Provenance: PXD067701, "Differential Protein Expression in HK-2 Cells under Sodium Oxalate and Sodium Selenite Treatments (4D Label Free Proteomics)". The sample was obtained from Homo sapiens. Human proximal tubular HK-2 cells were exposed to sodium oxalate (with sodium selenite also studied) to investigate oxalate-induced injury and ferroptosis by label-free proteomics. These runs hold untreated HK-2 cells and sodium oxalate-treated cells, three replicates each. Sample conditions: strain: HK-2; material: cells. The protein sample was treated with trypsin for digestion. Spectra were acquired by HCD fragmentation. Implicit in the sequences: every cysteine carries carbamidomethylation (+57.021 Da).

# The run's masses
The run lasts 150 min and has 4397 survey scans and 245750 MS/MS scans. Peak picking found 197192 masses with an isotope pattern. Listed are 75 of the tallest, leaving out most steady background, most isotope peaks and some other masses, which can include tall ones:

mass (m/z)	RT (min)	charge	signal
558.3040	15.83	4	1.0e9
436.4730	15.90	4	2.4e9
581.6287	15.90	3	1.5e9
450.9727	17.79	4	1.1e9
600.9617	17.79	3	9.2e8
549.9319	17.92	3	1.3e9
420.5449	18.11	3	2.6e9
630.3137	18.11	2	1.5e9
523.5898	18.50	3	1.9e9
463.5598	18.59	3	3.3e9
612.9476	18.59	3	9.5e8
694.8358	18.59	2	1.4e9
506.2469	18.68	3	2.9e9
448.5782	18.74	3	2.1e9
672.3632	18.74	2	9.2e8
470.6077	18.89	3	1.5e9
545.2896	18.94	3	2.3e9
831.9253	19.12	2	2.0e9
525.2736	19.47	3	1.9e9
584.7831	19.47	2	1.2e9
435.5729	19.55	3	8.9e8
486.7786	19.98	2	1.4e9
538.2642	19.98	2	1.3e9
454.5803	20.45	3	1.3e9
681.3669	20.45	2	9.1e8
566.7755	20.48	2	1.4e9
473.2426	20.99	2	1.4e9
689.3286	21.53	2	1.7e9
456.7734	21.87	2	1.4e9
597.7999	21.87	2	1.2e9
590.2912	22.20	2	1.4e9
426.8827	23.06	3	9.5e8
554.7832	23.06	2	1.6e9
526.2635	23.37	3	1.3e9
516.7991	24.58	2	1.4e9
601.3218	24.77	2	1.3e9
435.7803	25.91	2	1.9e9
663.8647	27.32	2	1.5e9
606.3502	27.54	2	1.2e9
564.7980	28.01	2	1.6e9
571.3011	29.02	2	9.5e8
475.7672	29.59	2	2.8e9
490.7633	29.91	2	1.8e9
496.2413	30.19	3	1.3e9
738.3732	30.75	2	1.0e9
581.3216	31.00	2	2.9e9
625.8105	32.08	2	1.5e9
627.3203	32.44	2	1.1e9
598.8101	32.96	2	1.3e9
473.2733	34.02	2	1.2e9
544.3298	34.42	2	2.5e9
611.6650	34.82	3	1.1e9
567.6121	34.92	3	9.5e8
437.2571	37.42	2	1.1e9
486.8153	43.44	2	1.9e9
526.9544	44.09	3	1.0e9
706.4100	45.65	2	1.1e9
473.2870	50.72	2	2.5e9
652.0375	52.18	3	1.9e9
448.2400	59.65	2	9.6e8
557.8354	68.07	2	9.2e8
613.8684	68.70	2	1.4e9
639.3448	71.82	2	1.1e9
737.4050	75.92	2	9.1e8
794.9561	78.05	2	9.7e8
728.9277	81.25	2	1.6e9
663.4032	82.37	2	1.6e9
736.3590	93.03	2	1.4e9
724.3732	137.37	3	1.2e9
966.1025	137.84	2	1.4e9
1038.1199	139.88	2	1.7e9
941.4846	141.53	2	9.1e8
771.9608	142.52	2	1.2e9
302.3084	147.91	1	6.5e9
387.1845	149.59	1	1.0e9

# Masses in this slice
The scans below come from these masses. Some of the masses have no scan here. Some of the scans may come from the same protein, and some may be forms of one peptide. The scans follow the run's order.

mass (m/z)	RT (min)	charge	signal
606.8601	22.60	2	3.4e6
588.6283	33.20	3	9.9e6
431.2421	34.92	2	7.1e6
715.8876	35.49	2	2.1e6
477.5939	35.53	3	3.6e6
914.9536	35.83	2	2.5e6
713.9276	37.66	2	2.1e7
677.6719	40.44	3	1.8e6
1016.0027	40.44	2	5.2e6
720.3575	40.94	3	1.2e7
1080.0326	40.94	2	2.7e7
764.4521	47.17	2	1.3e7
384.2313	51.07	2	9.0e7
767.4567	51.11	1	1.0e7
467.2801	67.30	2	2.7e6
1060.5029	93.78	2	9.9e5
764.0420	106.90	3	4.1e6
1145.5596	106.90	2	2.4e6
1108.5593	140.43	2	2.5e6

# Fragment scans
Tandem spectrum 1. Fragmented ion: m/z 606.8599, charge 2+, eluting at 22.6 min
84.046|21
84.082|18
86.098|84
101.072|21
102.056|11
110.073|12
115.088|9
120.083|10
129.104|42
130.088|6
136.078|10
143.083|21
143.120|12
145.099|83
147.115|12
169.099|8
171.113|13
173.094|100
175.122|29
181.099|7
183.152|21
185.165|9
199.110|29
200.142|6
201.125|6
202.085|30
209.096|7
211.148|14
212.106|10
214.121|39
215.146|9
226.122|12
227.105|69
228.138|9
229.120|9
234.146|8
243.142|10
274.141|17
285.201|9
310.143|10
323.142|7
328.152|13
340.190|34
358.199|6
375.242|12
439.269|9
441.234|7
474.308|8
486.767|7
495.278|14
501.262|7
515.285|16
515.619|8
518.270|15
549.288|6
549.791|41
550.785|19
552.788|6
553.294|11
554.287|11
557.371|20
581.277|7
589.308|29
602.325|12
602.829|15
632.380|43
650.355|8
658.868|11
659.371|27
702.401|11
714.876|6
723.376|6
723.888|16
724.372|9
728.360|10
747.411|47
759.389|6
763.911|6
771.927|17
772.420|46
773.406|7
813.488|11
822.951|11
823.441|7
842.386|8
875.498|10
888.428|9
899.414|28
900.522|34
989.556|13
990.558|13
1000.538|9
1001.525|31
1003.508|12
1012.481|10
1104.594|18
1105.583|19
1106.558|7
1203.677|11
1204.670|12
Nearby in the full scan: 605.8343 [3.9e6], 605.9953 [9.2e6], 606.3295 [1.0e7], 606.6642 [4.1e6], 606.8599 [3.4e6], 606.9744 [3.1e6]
Likeliest peptide: AAAVSGAQPILSK
Probability: 85%
Competing matches: -
From: Perilipin-3 (PLIN3, O60664)
Explained peaks: 84.046 immonium Q-17 | 84.082 immonium K-17 | 86.098 immonium L/I | 101.072 immonium Q | 115.088 a2 | 129.104 y1-18 | 130.088 y1-17 | 143.083 b2 | 147.115 y1 | 214.121 b3 | 234.146 y2 | 557.371 y5 | 813.488 y8 | 900.522 y9

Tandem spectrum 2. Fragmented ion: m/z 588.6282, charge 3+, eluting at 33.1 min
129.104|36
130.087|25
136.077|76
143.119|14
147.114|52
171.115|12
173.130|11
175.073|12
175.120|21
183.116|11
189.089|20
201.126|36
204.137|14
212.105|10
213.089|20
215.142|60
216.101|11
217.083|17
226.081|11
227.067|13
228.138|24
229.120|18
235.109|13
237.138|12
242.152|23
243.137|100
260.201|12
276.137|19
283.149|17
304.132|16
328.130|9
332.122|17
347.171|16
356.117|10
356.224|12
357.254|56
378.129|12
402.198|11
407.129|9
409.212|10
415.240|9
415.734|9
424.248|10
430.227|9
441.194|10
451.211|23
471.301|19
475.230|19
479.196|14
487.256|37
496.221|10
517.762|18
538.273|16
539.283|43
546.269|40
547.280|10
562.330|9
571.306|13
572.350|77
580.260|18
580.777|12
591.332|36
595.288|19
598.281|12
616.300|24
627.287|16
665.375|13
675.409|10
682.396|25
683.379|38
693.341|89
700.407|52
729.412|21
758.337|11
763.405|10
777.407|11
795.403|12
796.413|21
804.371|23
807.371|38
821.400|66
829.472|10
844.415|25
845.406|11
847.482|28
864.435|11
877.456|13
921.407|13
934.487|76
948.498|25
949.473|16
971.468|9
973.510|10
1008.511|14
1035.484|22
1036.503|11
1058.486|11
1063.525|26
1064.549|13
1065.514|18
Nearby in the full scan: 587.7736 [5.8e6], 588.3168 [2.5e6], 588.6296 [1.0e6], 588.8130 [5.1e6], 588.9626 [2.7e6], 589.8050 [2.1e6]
Likeliest peptide: SELKDCPLQFHDFK
Probability: 99%
Competing matches: -
From: Transcriptional adapter 3 (TADA3, O75528)
Explained peaks: 129.104 y1-18 | 130.087 y1-17 | 147.114 y1 | 189.089 a2 | 217.083 b2 | 347.171 y5(2+) | 402.198 y6-18(2+) | 409.212 y3 | 546.269 y4 | 693.341 y5 | 804.371 y6-17 | 821.400 y6 | 934.487 y7

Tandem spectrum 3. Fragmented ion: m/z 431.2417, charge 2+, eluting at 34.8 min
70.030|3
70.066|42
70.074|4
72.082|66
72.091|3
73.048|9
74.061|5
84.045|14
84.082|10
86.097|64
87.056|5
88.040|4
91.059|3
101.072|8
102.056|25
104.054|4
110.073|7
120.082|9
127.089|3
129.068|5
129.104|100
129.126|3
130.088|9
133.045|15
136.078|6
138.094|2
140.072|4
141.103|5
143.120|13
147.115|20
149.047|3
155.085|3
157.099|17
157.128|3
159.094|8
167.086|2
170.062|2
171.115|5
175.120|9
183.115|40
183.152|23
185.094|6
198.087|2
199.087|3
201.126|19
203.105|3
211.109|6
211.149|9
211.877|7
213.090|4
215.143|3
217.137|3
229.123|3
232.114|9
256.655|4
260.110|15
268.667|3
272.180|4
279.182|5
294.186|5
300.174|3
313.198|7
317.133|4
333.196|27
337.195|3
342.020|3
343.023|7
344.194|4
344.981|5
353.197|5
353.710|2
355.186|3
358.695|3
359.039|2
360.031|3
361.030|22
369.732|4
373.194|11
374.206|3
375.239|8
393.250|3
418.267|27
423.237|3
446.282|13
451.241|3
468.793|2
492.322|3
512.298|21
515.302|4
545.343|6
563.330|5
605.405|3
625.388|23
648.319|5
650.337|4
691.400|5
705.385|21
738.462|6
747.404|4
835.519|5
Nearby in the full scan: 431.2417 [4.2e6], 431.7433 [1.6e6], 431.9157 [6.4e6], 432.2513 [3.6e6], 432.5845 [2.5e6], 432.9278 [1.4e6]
Likeliest peptide: GVCVIWK
Probability: 60%
Competing matches: -
From: Core-binding factor subunit beta (CBFB, Q13951), if the peptide is right
Explained peaks: 72.082 immonium V | 84.082 immonium K-17 | 86.097 immonium L/I | 129.104 a2 | 130.088 y1-17 | 133.045 immonium C(cam) | 147.115 y1 | 157.099 b2 | 159.094 immonium W | 317.133 b3 | 333.196 y2 | 353.197 y5(2+) | 373.194 int(CVI) | 446.282 y3 | 705.385 y5

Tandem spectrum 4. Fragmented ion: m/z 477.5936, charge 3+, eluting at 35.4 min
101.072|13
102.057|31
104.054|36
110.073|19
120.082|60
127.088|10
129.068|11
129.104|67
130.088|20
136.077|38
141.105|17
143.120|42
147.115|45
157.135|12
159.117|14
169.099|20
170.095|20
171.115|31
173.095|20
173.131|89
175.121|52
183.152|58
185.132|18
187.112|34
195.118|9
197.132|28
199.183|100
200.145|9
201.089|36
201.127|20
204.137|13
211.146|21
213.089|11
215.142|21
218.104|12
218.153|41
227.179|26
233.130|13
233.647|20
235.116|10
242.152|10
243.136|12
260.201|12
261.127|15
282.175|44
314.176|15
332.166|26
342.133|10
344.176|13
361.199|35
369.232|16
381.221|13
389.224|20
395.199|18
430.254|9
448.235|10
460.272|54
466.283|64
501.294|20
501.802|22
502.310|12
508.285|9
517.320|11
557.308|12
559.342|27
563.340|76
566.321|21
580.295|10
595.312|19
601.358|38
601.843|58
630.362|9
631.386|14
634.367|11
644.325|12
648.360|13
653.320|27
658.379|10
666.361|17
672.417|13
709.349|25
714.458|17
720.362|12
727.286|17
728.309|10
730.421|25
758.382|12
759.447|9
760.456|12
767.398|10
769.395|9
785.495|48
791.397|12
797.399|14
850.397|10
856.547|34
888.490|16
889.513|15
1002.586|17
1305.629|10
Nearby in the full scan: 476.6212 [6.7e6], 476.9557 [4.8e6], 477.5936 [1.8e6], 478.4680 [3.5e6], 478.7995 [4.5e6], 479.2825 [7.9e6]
Likeliest peptide: APPAELSMAPPPPR
Probability: 90%
Competing matches: -
From: E3 ubiquitin-protein ligase Hakai (CBLL1, Q75N03)
Explained peaks: 102.057 immonium E | 104.054 immonium M | 141.105 a2 | 169.099 b2 | 175.121 y1 | 233.647 y4(2+) | 282.175 y5(2+) | 369.232 y3 | 466.283 y4 | 563.340 y5 | 634.367 y6 | 666.361 b7 | 797.399 b8

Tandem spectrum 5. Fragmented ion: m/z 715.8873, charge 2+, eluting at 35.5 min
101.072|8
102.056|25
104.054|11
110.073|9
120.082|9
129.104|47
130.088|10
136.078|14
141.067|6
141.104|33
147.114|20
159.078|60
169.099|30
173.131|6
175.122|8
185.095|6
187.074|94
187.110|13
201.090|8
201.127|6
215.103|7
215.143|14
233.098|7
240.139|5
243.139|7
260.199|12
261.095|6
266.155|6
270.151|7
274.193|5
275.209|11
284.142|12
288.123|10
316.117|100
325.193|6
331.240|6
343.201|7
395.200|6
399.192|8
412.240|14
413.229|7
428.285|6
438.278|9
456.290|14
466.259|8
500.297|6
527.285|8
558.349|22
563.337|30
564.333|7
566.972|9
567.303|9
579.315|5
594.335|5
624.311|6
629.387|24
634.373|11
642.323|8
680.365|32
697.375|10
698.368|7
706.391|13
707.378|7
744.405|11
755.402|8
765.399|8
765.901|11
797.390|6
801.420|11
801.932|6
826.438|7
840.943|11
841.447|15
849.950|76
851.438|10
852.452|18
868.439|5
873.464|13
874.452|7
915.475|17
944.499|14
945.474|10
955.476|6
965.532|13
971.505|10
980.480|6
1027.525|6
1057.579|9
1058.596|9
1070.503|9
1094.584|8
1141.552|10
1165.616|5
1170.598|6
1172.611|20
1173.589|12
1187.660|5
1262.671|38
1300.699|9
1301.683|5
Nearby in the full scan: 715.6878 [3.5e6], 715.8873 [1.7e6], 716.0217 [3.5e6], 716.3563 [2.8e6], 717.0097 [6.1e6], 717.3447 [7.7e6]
Same neutral mass as scan 4, in a different charge state and at about the same time. The peaks in common include scan 4's b2, b8, y1, y5 and y6.
Likeliest peptide: APPAELSMAPPPPR
Probability: 99%
Competing matches: -
From: E3 ubiquitin-protein ligase Hakai (CBLL1, Q75N03)
Explained peaks: 102.056 immonium E | 104.054 immonium M | 141.104 a2 | 169.099 b2 | 175.122 y1 | 266.155 b3 | 563.337 y5 | 579.315 b6 | 634.373 y6 | 680.365 y13(2+) | 707.378 precursor-17(2+) | 797.390 b8 | 852.452 y8 | 868.439 b9 | 965.532 y9 | 1094.584 y10 | 1165.616 y11 | 1262.671 y12
Apparently also in the isolation window: DAEMPATEKDLAEDAPWKK (3+), giving 147.114 y1 | 187.074 b2 | 275.209 y2 | 316.117 b3 | 558.349 y4 | 629.387 y5 | 944.499 y8 | 1057.579 y9 | 1172.611 y10 | 1300.699 y11

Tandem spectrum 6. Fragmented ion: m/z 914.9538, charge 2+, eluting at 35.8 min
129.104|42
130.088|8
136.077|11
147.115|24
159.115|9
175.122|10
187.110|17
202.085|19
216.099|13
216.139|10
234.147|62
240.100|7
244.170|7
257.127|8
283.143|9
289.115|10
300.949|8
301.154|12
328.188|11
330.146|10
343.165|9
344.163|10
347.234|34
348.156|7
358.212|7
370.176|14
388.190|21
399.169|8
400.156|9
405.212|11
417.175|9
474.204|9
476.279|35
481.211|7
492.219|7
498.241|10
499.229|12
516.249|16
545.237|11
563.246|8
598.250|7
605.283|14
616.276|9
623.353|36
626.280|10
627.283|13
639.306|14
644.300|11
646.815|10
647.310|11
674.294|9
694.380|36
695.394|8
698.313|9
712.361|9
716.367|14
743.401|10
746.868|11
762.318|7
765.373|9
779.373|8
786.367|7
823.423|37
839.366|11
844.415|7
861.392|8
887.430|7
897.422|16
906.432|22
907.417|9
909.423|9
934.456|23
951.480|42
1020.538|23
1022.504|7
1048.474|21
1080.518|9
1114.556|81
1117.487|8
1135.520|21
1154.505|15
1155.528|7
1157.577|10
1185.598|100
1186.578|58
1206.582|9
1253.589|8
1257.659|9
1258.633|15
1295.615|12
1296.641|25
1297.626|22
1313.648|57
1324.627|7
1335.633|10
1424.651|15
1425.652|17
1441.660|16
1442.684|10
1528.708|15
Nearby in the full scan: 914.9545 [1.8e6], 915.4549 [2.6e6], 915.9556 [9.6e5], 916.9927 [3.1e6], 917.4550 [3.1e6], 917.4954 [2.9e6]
Likeliest peptide: VSNSQQAYQEAFEISK
Probability: 99%
Competing matches: -
From: 14-3-3 protein beta/alpha (YWHAB, P31946)
Explained peaks: 129.104 y1-18 | 130.088 y1-17 | 136.077 immonium Y | 147.115 y1 | 159.115 a2 | 187.110 b2 | 202.085 int(SN) | 216.099 int(SQ) | 216.139 y2-18 | 234.147 y2 | 257.127 int(QQ) | 283.143 b3-18 | 301.154 b3 | 330.146 int(NSQ) | 344.163 int(SQQ) | 347.234 y3 | 370.176 b4-18 | 388.190 b4 | 417.175 int(SNSQ) | 476.279 y4 | 498.241 b5-18 | 499.229 b5-17 | 516.249 b5 | 623.353 y5 | 626.280 b6-18 | 627.283 b6-17 | 644.300 b6 | 694.380 y6 | 698.313 b7-17 | 712.361 y12-18(2+) | 823.423 y7 | 861.392 b8-17 | 906.432 precursor-17(2+) | 934.456 y8-17 | 951.480 y8 | 1114.556 y9 | 1117.487 b10-18 | 1135.520 b10 | 1185.598 y10 | 1295.615 y11-18 | 1296.641 y11-17 | 1313.648 y11 | 1335.633 b12-18 | 1424.651 y12-17 | 1425.652 y12-17 iso1 | 1528.708 y13

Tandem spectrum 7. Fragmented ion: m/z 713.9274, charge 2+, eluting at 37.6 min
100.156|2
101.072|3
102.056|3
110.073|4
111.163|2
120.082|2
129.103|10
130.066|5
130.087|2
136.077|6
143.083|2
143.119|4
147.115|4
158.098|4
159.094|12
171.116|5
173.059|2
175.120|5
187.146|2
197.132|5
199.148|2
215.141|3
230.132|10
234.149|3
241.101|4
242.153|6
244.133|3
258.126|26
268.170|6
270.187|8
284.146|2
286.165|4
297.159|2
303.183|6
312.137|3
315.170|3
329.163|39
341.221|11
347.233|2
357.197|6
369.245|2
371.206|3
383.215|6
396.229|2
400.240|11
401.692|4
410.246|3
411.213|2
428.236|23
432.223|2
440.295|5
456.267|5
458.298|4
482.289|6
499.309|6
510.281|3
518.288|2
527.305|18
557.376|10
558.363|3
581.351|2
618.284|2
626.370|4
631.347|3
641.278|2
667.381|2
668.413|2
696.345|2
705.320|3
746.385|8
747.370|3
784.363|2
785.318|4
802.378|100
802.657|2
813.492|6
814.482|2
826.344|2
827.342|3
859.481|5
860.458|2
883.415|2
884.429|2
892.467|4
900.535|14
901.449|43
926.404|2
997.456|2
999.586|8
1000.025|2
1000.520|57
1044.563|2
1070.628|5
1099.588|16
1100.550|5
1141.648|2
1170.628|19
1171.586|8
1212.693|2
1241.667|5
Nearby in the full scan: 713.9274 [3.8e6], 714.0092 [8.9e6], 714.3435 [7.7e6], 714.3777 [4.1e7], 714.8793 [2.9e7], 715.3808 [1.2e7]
Against scan 1, the neutral mass is about 214.13 Da heavier. Recurring here: that scan's y1, y2, y5, y8 and y9.
Likeliest peptide: LTAAAVSGAQPILSK
Probability: 90%
Competing matches: -
From: Perilipin-3 (PLIN3, O60664)
Explained peaks: 101.072 immonium Q | 129.103 y1-18 | 130.087 y1-17 | 147.115 y1 | 187.146 a2 | 197.132 b2-18 | 215.141 b2 | 234.149 y2 | 268.170 b3-18 | 347.233 y3 | 410.246 b5-18 | 527.305 y11-17(2+) | 557.376 y5 | 668.413 y6-17 | 813.492 y8 | 900.535 y9 | 999.586 y10 | 1070.628 y11 | 1141.648 y12 | 1212.693 y13

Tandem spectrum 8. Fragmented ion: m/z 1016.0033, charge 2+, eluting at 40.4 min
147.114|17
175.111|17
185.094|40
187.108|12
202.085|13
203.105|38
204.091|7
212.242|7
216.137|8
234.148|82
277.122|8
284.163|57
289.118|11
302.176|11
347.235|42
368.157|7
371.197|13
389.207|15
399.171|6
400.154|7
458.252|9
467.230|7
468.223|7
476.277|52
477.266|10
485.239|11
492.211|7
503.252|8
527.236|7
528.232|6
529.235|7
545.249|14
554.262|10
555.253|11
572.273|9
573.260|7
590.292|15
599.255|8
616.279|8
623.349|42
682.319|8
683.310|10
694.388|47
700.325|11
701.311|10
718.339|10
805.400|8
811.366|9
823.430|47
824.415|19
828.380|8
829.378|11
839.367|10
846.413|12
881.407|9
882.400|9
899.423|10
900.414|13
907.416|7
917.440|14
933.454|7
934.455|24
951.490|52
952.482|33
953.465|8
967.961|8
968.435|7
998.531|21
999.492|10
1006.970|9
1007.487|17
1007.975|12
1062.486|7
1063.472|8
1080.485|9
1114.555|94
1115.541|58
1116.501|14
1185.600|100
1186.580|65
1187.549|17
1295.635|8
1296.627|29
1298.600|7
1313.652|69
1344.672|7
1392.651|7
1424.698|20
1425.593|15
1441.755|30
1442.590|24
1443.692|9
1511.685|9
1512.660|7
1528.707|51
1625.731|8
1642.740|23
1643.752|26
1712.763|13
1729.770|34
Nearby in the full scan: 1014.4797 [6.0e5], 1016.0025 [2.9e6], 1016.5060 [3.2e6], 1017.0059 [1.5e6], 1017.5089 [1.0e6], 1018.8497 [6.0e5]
Compared with scan 6, the neutral mass is about 202.10 Da heavier. The peaks in common include that scan's y4, y5, y6, y7, y8, y9, y10 and y11. Moved by the same mass: that scan's b2 to 389.207 (b4 here), b3 to 503.252 (b5 here), b4 to 590.292 (b6 here), b5 to 718.339 (b7 here), b6 to 846.413 (b8 here).
Likeliest peptide: TTVSNSQQAYQEAFEISK
Probability: 99%
Competing matches: -
From: 14-3-3 protein beta/alpha (YWHAB, P31946)
Explained peaks: 147.114 y1 | 175.111 a2 | 185.094 b2-18 | 187.108 int(VS) | 202.085 int(SN) | 203.105 b2 | 216.137 y2-18 | 234.148 y2 | 277.122 int(FE) | 284.163 b3-18 | 289.118 int(SNS) | 302.176 b3 | 347.235 y3 | 371.197 b4-18 | 389.207 b4 | 476.277 y4 | 485.239 b5-18 | 492.211 int(AYQE) | 503.252 b5 | 572.273 b6-18 | 573.260 b6-17 | 590.292 b6 | 623.349 y5 | 694.388 y6 | 700.325 b7-18 | 701.311 b7-17 | 718.339 b7 | 823.430 y7 | 829.378 b8-17 | 846.413 b8 | 899.423 b9-18 | 900.414 b9-17 | 917.440 b9 | 934.455 y8-17 | 951.490 y8 | 1007.487 precursor-17(2+) | 1062.486 b10-18 | 1063.472 b10-17 | 1114.555 y9 | 1185.600 y10 | 1295.635 y11-18 | 1296.627 y11-17 | 1313.652 y11 | 1424.698 y12-17

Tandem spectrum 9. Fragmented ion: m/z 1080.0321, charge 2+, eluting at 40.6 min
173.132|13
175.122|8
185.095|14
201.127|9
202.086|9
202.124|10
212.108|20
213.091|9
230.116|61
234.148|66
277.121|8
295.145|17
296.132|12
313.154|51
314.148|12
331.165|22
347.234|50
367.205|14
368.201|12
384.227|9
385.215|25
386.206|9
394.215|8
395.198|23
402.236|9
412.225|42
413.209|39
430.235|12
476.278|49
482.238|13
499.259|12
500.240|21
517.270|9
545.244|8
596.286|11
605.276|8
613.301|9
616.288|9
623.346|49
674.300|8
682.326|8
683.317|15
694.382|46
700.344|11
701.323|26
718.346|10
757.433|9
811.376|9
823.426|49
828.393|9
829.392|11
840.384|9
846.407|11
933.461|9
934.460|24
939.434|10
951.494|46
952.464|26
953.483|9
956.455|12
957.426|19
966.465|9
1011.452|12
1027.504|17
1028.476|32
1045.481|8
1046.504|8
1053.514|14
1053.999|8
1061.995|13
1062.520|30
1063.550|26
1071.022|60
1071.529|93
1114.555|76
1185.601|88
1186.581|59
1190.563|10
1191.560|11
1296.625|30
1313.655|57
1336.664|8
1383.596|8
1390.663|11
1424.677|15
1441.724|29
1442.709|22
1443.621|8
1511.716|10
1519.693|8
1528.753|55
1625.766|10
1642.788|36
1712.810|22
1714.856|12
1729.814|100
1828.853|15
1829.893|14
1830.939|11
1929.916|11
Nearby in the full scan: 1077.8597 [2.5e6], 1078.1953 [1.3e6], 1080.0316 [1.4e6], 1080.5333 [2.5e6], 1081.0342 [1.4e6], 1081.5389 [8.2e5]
Relative to scan 8, this peptide measures about 128.06 Da heavier. Shared peaks include scan 8's y4, y5, y6, y7, y8, y9, y10 and y11. Moved by the same mass: that scan's b2 to 331.165 (b3 here), b3 to 430.235 (b4 here), b4 to 517.270 (b5 here), b6 to 718.346 (b7 here), b7 to 846.407 (b8 here).
Likeliest peptide: QTTVSNSQQAYQEAFEISK
Probability: 99%
Competing matches: -
From: 14-3-3 protein beta/alpha (YWHAB, P31946)
Explained peaks: 173.132 int(TV-28) | 201.127 int(TV) | 202.086 int(SN) | 202.124 a2 | 212.108 b2-18 | 213.091 b2-17 | 230.116 b2 | 234.148 y2 | 277.121 int(FE) | 313.154 b3-18 | 331.165 b3 | 347.234 y3 | 412.225 b4-18 | 413.209 b4-17 | 430.235 b4 | 476.278 y4 | 499.259 b5-18 | 500.240 b5-17 | 517.270 b5 | 613.301 b6-18 | 623.346 y5 | 694.382 y6 | 700.344 b7-18 | 701.323 b7-17 | 718.346 b7 | 823.426 y7 | 828.393 b8-18 | 829.392 b8-17 | 846.407 b8 | 934.460 y8-17 | 951.494 y8 | 956.455 b9-18 | 957.426 b9-17 | 1027.504 b10-18 | 1028.476 b10-17 | 1071.022 precursor-18(2+) | 1071.529 precursor-17(2+) | 1114.555 y9 | 1185.601 y10 | 1190.563 b11-18 | 1191.560 b11-17 | 1296.625 y11-17 | 1313.655 y11 | 1424.677 y12-17 | 1441.724 y12 | 1511.716 y13-17 | 1519.693 b14-17 | 1528.753 y13 | 1625.766 y14-17 | 1642.788 y14 | 1712.810 y15-17 | 1729.814 y15 | 1929.916 y17

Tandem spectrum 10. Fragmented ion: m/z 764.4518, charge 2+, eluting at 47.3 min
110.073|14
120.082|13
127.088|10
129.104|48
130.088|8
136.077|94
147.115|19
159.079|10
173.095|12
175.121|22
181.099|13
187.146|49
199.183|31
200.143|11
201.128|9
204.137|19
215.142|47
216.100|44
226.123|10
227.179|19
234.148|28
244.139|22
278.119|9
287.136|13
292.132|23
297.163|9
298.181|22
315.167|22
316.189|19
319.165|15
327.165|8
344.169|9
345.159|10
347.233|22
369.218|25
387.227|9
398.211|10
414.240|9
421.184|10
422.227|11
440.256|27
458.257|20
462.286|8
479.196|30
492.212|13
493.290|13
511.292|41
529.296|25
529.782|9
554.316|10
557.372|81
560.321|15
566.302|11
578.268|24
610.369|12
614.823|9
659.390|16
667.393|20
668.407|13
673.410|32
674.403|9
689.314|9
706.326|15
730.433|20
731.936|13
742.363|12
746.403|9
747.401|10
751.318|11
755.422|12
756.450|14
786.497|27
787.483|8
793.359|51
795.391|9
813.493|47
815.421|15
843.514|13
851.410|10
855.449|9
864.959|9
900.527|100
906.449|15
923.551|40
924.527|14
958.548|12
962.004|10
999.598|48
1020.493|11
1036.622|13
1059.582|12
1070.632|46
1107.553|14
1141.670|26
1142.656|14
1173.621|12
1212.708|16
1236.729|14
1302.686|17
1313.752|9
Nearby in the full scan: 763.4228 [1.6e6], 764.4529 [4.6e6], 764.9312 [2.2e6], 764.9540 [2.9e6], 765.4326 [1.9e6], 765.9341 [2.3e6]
Relative to scan 7, this peptide measures about 101.05 Da heavier. Shared peaks include that scan's y3, y5, y8, y9, y10, y11, y12 and y13. Moved by the same mass: scan 7's b2 to 316.189 (b3 here).
Likeliest peptide: TLTAAAVSGAQPILSK
Probability: 99%
Competing matches: -
From: Perilipin-3 (PLIN3, O60664)
Explained peaks: 129.104 y1-18 | 130.088 y1-17 | 147.115 y1 | 187.146 a2 | 215.142 b2 | 216.100 int(SGA) | 234.148 y2 | 298.181 b3-18 | 315.167 int(TAAA) | 316.189 b3 | 347.233 y3 | 369.218 b4-18 | 387.227 b4 | 440.256 b5-18 | 511.292 b6-18 | 529.296 b6 | 557.372 y5 | 610.369 b7-18 | 668.407 y6-17 | 813.493 y8 | 900.527 y9 | 999.598 y10 | 1070.632 y11 | 1141.670 y12 | 1212.708 y13 | 1313.752 y14

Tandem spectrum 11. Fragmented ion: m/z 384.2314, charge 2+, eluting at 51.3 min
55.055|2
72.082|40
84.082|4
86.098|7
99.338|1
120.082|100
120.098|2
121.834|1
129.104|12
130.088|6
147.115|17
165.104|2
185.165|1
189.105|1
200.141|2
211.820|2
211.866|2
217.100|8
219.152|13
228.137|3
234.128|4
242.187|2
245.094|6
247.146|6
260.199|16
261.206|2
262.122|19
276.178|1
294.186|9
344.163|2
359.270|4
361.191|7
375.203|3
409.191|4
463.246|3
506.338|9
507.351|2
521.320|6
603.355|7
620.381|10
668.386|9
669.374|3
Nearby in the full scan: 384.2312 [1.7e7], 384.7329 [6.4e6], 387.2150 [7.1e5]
Likeliest peptide: FGGLVFK
Probability: 95%
Competing matches: -
From: Transmembrane protein 50A (TMEM50A, O95807)
Explained peaks: 72.082 immonium V | 84.082 immonium K-17 | 86.098 immonium L/I | 120.082 immonium F | 129.104 y1-18 | 130.088 y1-17 | 147.115 y1 | 219.152 int(VF-28) | 228.137 int(GGL) | 234.128 a3 | 247.146 int(VF) | 262.122 b3 | 294.186 y2 | 375.203 b4 | 506.338 y4 | 603.355 y6-17 | 620.381 y6

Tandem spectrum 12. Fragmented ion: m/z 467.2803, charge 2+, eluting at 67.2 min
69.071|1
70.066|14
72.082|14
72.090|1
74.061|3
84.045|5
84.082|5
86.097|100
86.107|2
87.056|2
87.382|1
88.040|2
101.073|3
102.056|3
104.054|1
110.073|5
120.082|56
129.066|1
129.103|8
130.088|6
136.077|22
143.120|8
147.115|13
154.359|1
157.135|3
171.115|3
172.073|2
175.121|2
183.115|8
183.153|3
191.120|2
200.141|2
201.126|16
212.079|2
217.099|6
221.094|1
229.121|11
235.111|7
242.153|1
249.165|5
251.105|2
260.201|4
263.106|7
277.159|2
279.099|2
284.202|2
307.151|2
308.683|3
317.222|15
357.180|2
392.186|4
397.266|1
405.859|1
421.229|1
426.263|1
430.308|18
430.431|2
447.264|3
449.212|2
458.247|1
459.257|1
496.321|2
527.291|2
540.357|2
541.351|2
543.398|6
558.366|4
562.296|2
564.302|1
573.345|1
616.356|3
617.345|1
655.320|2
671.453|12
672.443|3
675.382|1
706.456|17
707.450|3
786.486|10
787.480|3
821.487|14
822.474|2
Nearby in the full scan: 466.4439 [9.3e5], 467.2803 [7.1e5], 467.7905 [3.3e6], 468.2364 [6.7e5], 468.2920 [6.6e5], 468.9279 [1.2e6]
Likeliest peptide: FDIQLGIK
Probability: 99%
Competing matches: -
From: Mammalian ependymin-related protein 1 (EPDR1, Q9UM22)
Explained peaks: 84.045 immonium Q-17 | 84.082 immonium K-17 | 86.097 immonium L/I | 88.040 immonium D | 101.073 immonium Q | 120.082 immonium F | 129.103 y1-18 | 130.088 y1-17 | 143.120 int(LG-28) | 147.115 y1 | 171.115 int(LG) | 201.126 int(DI-28) | 229.121 int(DI) | 235.111 a2 | 242.153 int(IQ) | 260.201 y2 | 263.106 b2 | 284.202 int(LGI) | 317.222 y3 | 357.180 int(DIQ) | 430.308 y4 | 558.366 y5 | 617.345 b5 | 671.453 y6 | 786.486 y7

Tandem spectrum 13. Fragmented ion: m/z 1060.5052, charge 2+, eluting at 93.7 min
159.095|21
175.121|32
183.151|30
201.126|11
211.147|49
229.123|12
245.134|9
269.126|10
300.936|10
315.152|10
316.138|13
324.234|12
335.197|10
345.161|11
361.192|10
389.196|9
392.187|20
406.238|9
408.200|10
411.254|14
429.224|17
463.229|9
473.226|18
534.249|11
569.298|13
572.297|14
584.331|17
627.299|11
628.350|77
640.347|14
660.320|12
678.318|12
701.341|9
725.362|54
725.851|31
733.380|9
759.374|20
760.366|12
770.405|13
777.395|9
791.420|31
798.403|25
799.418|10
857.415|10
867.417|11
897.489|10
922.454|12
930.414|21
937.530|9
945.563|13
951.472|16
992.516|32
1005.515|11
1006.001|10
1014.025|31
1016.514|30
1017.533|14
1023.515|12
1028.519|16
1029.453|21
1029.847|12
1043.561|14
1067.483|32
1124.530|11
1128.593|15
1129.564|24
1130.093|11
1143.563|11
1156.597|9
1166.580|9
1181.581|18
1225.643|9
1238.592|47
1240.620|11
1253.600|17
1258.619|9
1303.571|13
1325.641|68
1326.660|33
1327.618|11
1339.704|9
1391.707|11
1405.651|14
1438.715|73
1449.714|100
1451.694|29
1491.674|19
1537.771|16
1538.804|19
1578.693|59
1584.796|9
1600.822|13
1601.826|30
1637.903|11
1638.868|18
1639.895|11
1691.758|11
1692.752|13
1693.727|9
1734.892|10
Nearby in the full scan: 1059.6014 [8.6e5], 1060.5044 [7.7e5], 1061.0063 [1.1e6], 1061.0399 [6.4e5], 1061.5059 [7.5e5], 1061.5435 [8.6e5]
Likeliest peptide: SMPLISSTCDMVSAAYASTK
Probability: 90%
Competing matches: -
From: Perilipin-3 (PLIN3, O60664)
Explained peaks: 316.138 b3 | 335.197 y3 | 389.196 y4-17 | 406.238 y4 | 429.224 b4 | 569.298 y5 | 640.347 y6 | 798.403 y8 | 799.418 b8-18 | 897.489 y9 | 951.472 y18(2+) | 1028.519 y10 | 1143.563 y11 | 1303.571 y12 | 1491.674 y14 | 1578.693 y15 | 1691.758 y16 | 1692.752 y16 iso1

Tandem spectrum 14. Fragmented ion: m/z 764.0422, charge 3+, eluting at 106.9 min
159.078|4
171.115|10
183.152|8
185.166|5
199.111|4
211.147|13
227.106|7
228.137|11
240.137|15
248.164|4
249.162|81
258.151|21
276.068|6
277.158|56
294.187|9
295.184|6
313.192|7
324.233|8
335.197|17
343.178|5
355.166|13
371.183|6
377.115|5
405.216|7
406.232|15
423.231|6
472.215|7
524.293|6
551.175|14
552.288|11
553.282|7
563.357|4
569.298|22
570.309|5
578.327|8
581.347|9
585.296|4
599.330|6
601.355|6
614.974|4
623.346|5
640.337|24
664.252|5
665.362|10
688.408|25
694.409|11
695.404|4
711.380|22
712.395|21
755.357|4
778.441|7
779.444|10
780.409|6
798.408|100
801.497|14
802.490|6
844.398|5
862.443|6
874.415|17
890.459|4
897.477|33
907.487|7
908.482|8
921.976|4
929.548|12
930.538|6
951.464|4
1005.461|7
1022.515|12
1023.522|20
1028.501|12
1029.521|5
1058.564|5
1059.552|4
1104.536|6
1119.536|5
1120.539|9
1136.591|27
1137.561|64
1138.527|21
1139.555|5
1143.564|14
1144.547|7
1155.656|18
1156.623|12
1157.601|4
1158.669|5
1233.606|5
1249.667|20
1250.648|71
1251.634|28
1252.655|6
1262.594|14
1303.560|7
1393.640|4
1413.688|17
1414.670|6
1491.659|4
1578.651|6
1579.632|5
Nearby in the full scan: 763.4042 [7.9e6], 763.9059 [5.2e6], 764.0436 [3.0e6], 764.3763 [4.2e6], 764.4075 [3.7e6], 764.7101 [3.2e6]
Against scan 13, the neutral mass is about 170.11 Da heavier. Shared peaks include that scan's y5, y6, y8, y9, y11, y12, y14 and y18(2+). Moved by the same mass: scan 13's b4 to 599.330 (b6 here).
Likeliest peptide: VASMPLISSTCDMVSAAYASTK
Probability: 99%
Competing matches: -
From: Perilipin-3 (PLIN3, O60664)
Explained peaks: 171.115 b2 | 240.137 b3-18 | 248.164 y2 | 258.151 b3 | 324.233 int(PLI) | 335.197 y3 | 371.183 b4-18 | 377.115 int(TCD) | 406.232 y4 | 569.298 y5 | 599.330 b6 | 640.337 y6 | 694.409 b7-18 | 711.380 y7 | 780.409 y8-18 | 798.408 y8 | 897.477 y9 | 951.464 y18(2+) | 1143.564 y11 | 1262.594 b12 | 1303.560 y12 | 1393.640 b13 | 1491.659 y14

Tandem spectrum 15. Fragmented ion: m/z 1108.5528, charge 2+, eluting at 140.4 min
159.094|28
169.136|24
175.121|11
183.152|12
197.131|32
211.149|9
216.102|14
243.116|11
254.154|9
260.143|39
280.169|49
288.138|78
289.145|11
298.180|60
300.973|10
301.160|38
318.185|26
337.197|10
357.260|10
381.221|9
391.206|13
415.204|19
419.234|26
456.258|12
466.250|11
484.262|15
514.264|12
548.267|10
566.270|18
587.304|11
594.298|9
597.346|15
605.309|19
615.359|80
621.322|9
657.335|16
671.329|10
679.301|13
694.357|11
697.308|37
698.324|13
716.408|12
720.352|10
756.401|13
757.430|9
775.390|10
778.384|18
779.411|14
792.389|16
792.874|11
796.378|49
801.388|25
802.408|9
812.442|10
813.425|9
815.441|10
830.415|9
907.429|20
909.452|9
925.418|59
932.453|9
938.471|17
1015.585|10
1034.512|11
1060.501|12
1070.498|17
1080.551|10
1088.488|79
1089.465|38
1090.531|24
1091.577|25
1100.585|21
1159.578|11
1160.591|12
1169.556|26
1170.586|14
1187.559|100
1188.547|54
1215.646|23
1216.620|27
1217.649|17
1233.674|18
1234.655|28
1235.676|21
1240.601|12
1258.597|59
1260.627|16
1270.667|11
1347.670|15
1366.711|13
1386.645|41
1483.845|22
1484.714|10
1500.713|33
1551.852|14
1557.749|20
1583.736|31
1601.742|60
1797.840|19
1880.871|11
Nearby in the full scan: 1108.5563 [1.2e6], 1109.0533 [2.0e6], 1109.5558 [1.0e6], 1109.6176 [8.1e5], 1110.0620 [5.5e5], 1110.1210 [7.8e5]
Likeliest peptide: EALDHMVEYVAQNTPVTWL
Probability: 99%
Competing matches: -
From: Perilipin-3 (PLIN3, O60664)
Explained peaks: 159.094 immonium W | 280.169 int(TPV-18) | 298.180 int(TPV) | 318.185 y2 | 419.234 y3 | 484.262 int(PVTW) | 566.270 b5 | 597.346 y5-18 | 615.359 y5 | 679.301 b6-18 | 697.308 b6 | 716.408 y6 | 792.874 b14-17(2+) | 796.378 b7 | 801.388 b14(2+) | 812.442 y7-18 | 813.425 y7-17 | 925.418 b8 | 1088.488 b9 | 1169.556 b10-18 | 1187.559 b10 | 1258.597 b11 | 1386.645 b12 | 1500.713 b13 | 1583.736 b14-18 | 1601.742 b14

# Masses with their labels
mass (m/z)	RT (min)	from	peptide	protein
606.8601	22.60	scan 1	AAAVSGAQPILSK	PLIN3
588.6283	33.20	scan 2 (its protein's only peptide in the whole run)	SELKDCPLQFHDFK	TADA3 (rests on one peptide)
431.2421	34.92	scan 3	GVCVIWK (uncertain)	CBFB, if the peptide is right
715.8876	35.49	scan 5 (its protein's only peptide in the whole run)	APPAELSMAPPPPR	CBLL1 (rests on one peptide)
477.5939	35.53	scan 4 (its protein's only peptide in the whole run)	APPAELSMAPPPPR	CBLL1 (rests on one peptide)
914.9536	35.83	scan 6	VSNSQQAYQEAFEISK	YWHAB
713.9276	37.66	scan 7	LTAAAVSGAQPILSK	PLIN3
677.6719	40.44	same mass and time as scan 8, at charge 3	TTVSNSQQAYQEAFEISK	YWHAB
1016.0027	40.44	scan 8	TTVSNSQQAYQEAFEISK	YWHAB
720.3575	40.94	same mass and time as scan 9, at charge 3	QTTVSNSQQAYQEAFEISK	YWHAB
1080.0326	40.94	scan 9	QTTVSNSQQAYQEAFEISK	YWHAB
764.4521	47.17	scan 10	TLTAAAVSGAQPILSK	PLIN3
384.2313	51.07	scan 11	FGGLVFK	TMEM50A
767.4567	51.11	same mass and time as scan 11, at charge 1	FGGLVFK	TMEM50A
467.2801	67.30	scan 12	FDIQLGIK	EPDR1
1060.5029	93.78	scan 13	SMPLISSTCDMVSAAYASTK	PLIN3
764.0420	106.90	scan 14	VASMPLISSTCDMVSAAYASTK	PLIN3
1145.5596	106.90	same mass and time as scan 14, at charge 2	VASMPLISSTCDMVSAAYASTK	PLIN3
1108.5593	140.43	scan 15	EALDHMVEYVAQNTPVTWL	PLIN3

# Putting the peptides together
- Scans 1, 7, 10, 13, 14 and 15: 6 peptides of Perilipin-3 (PLIN3, O60664). These scans cover residues 29-50, 69-84 and 399-417 of its 434 residues.
- Scans 6, 8 and 9: 3 peptides of 14-3-3 protein beta/alpha (YWHAB, P31946). These scans cover residues 141-159 of its 246 residues.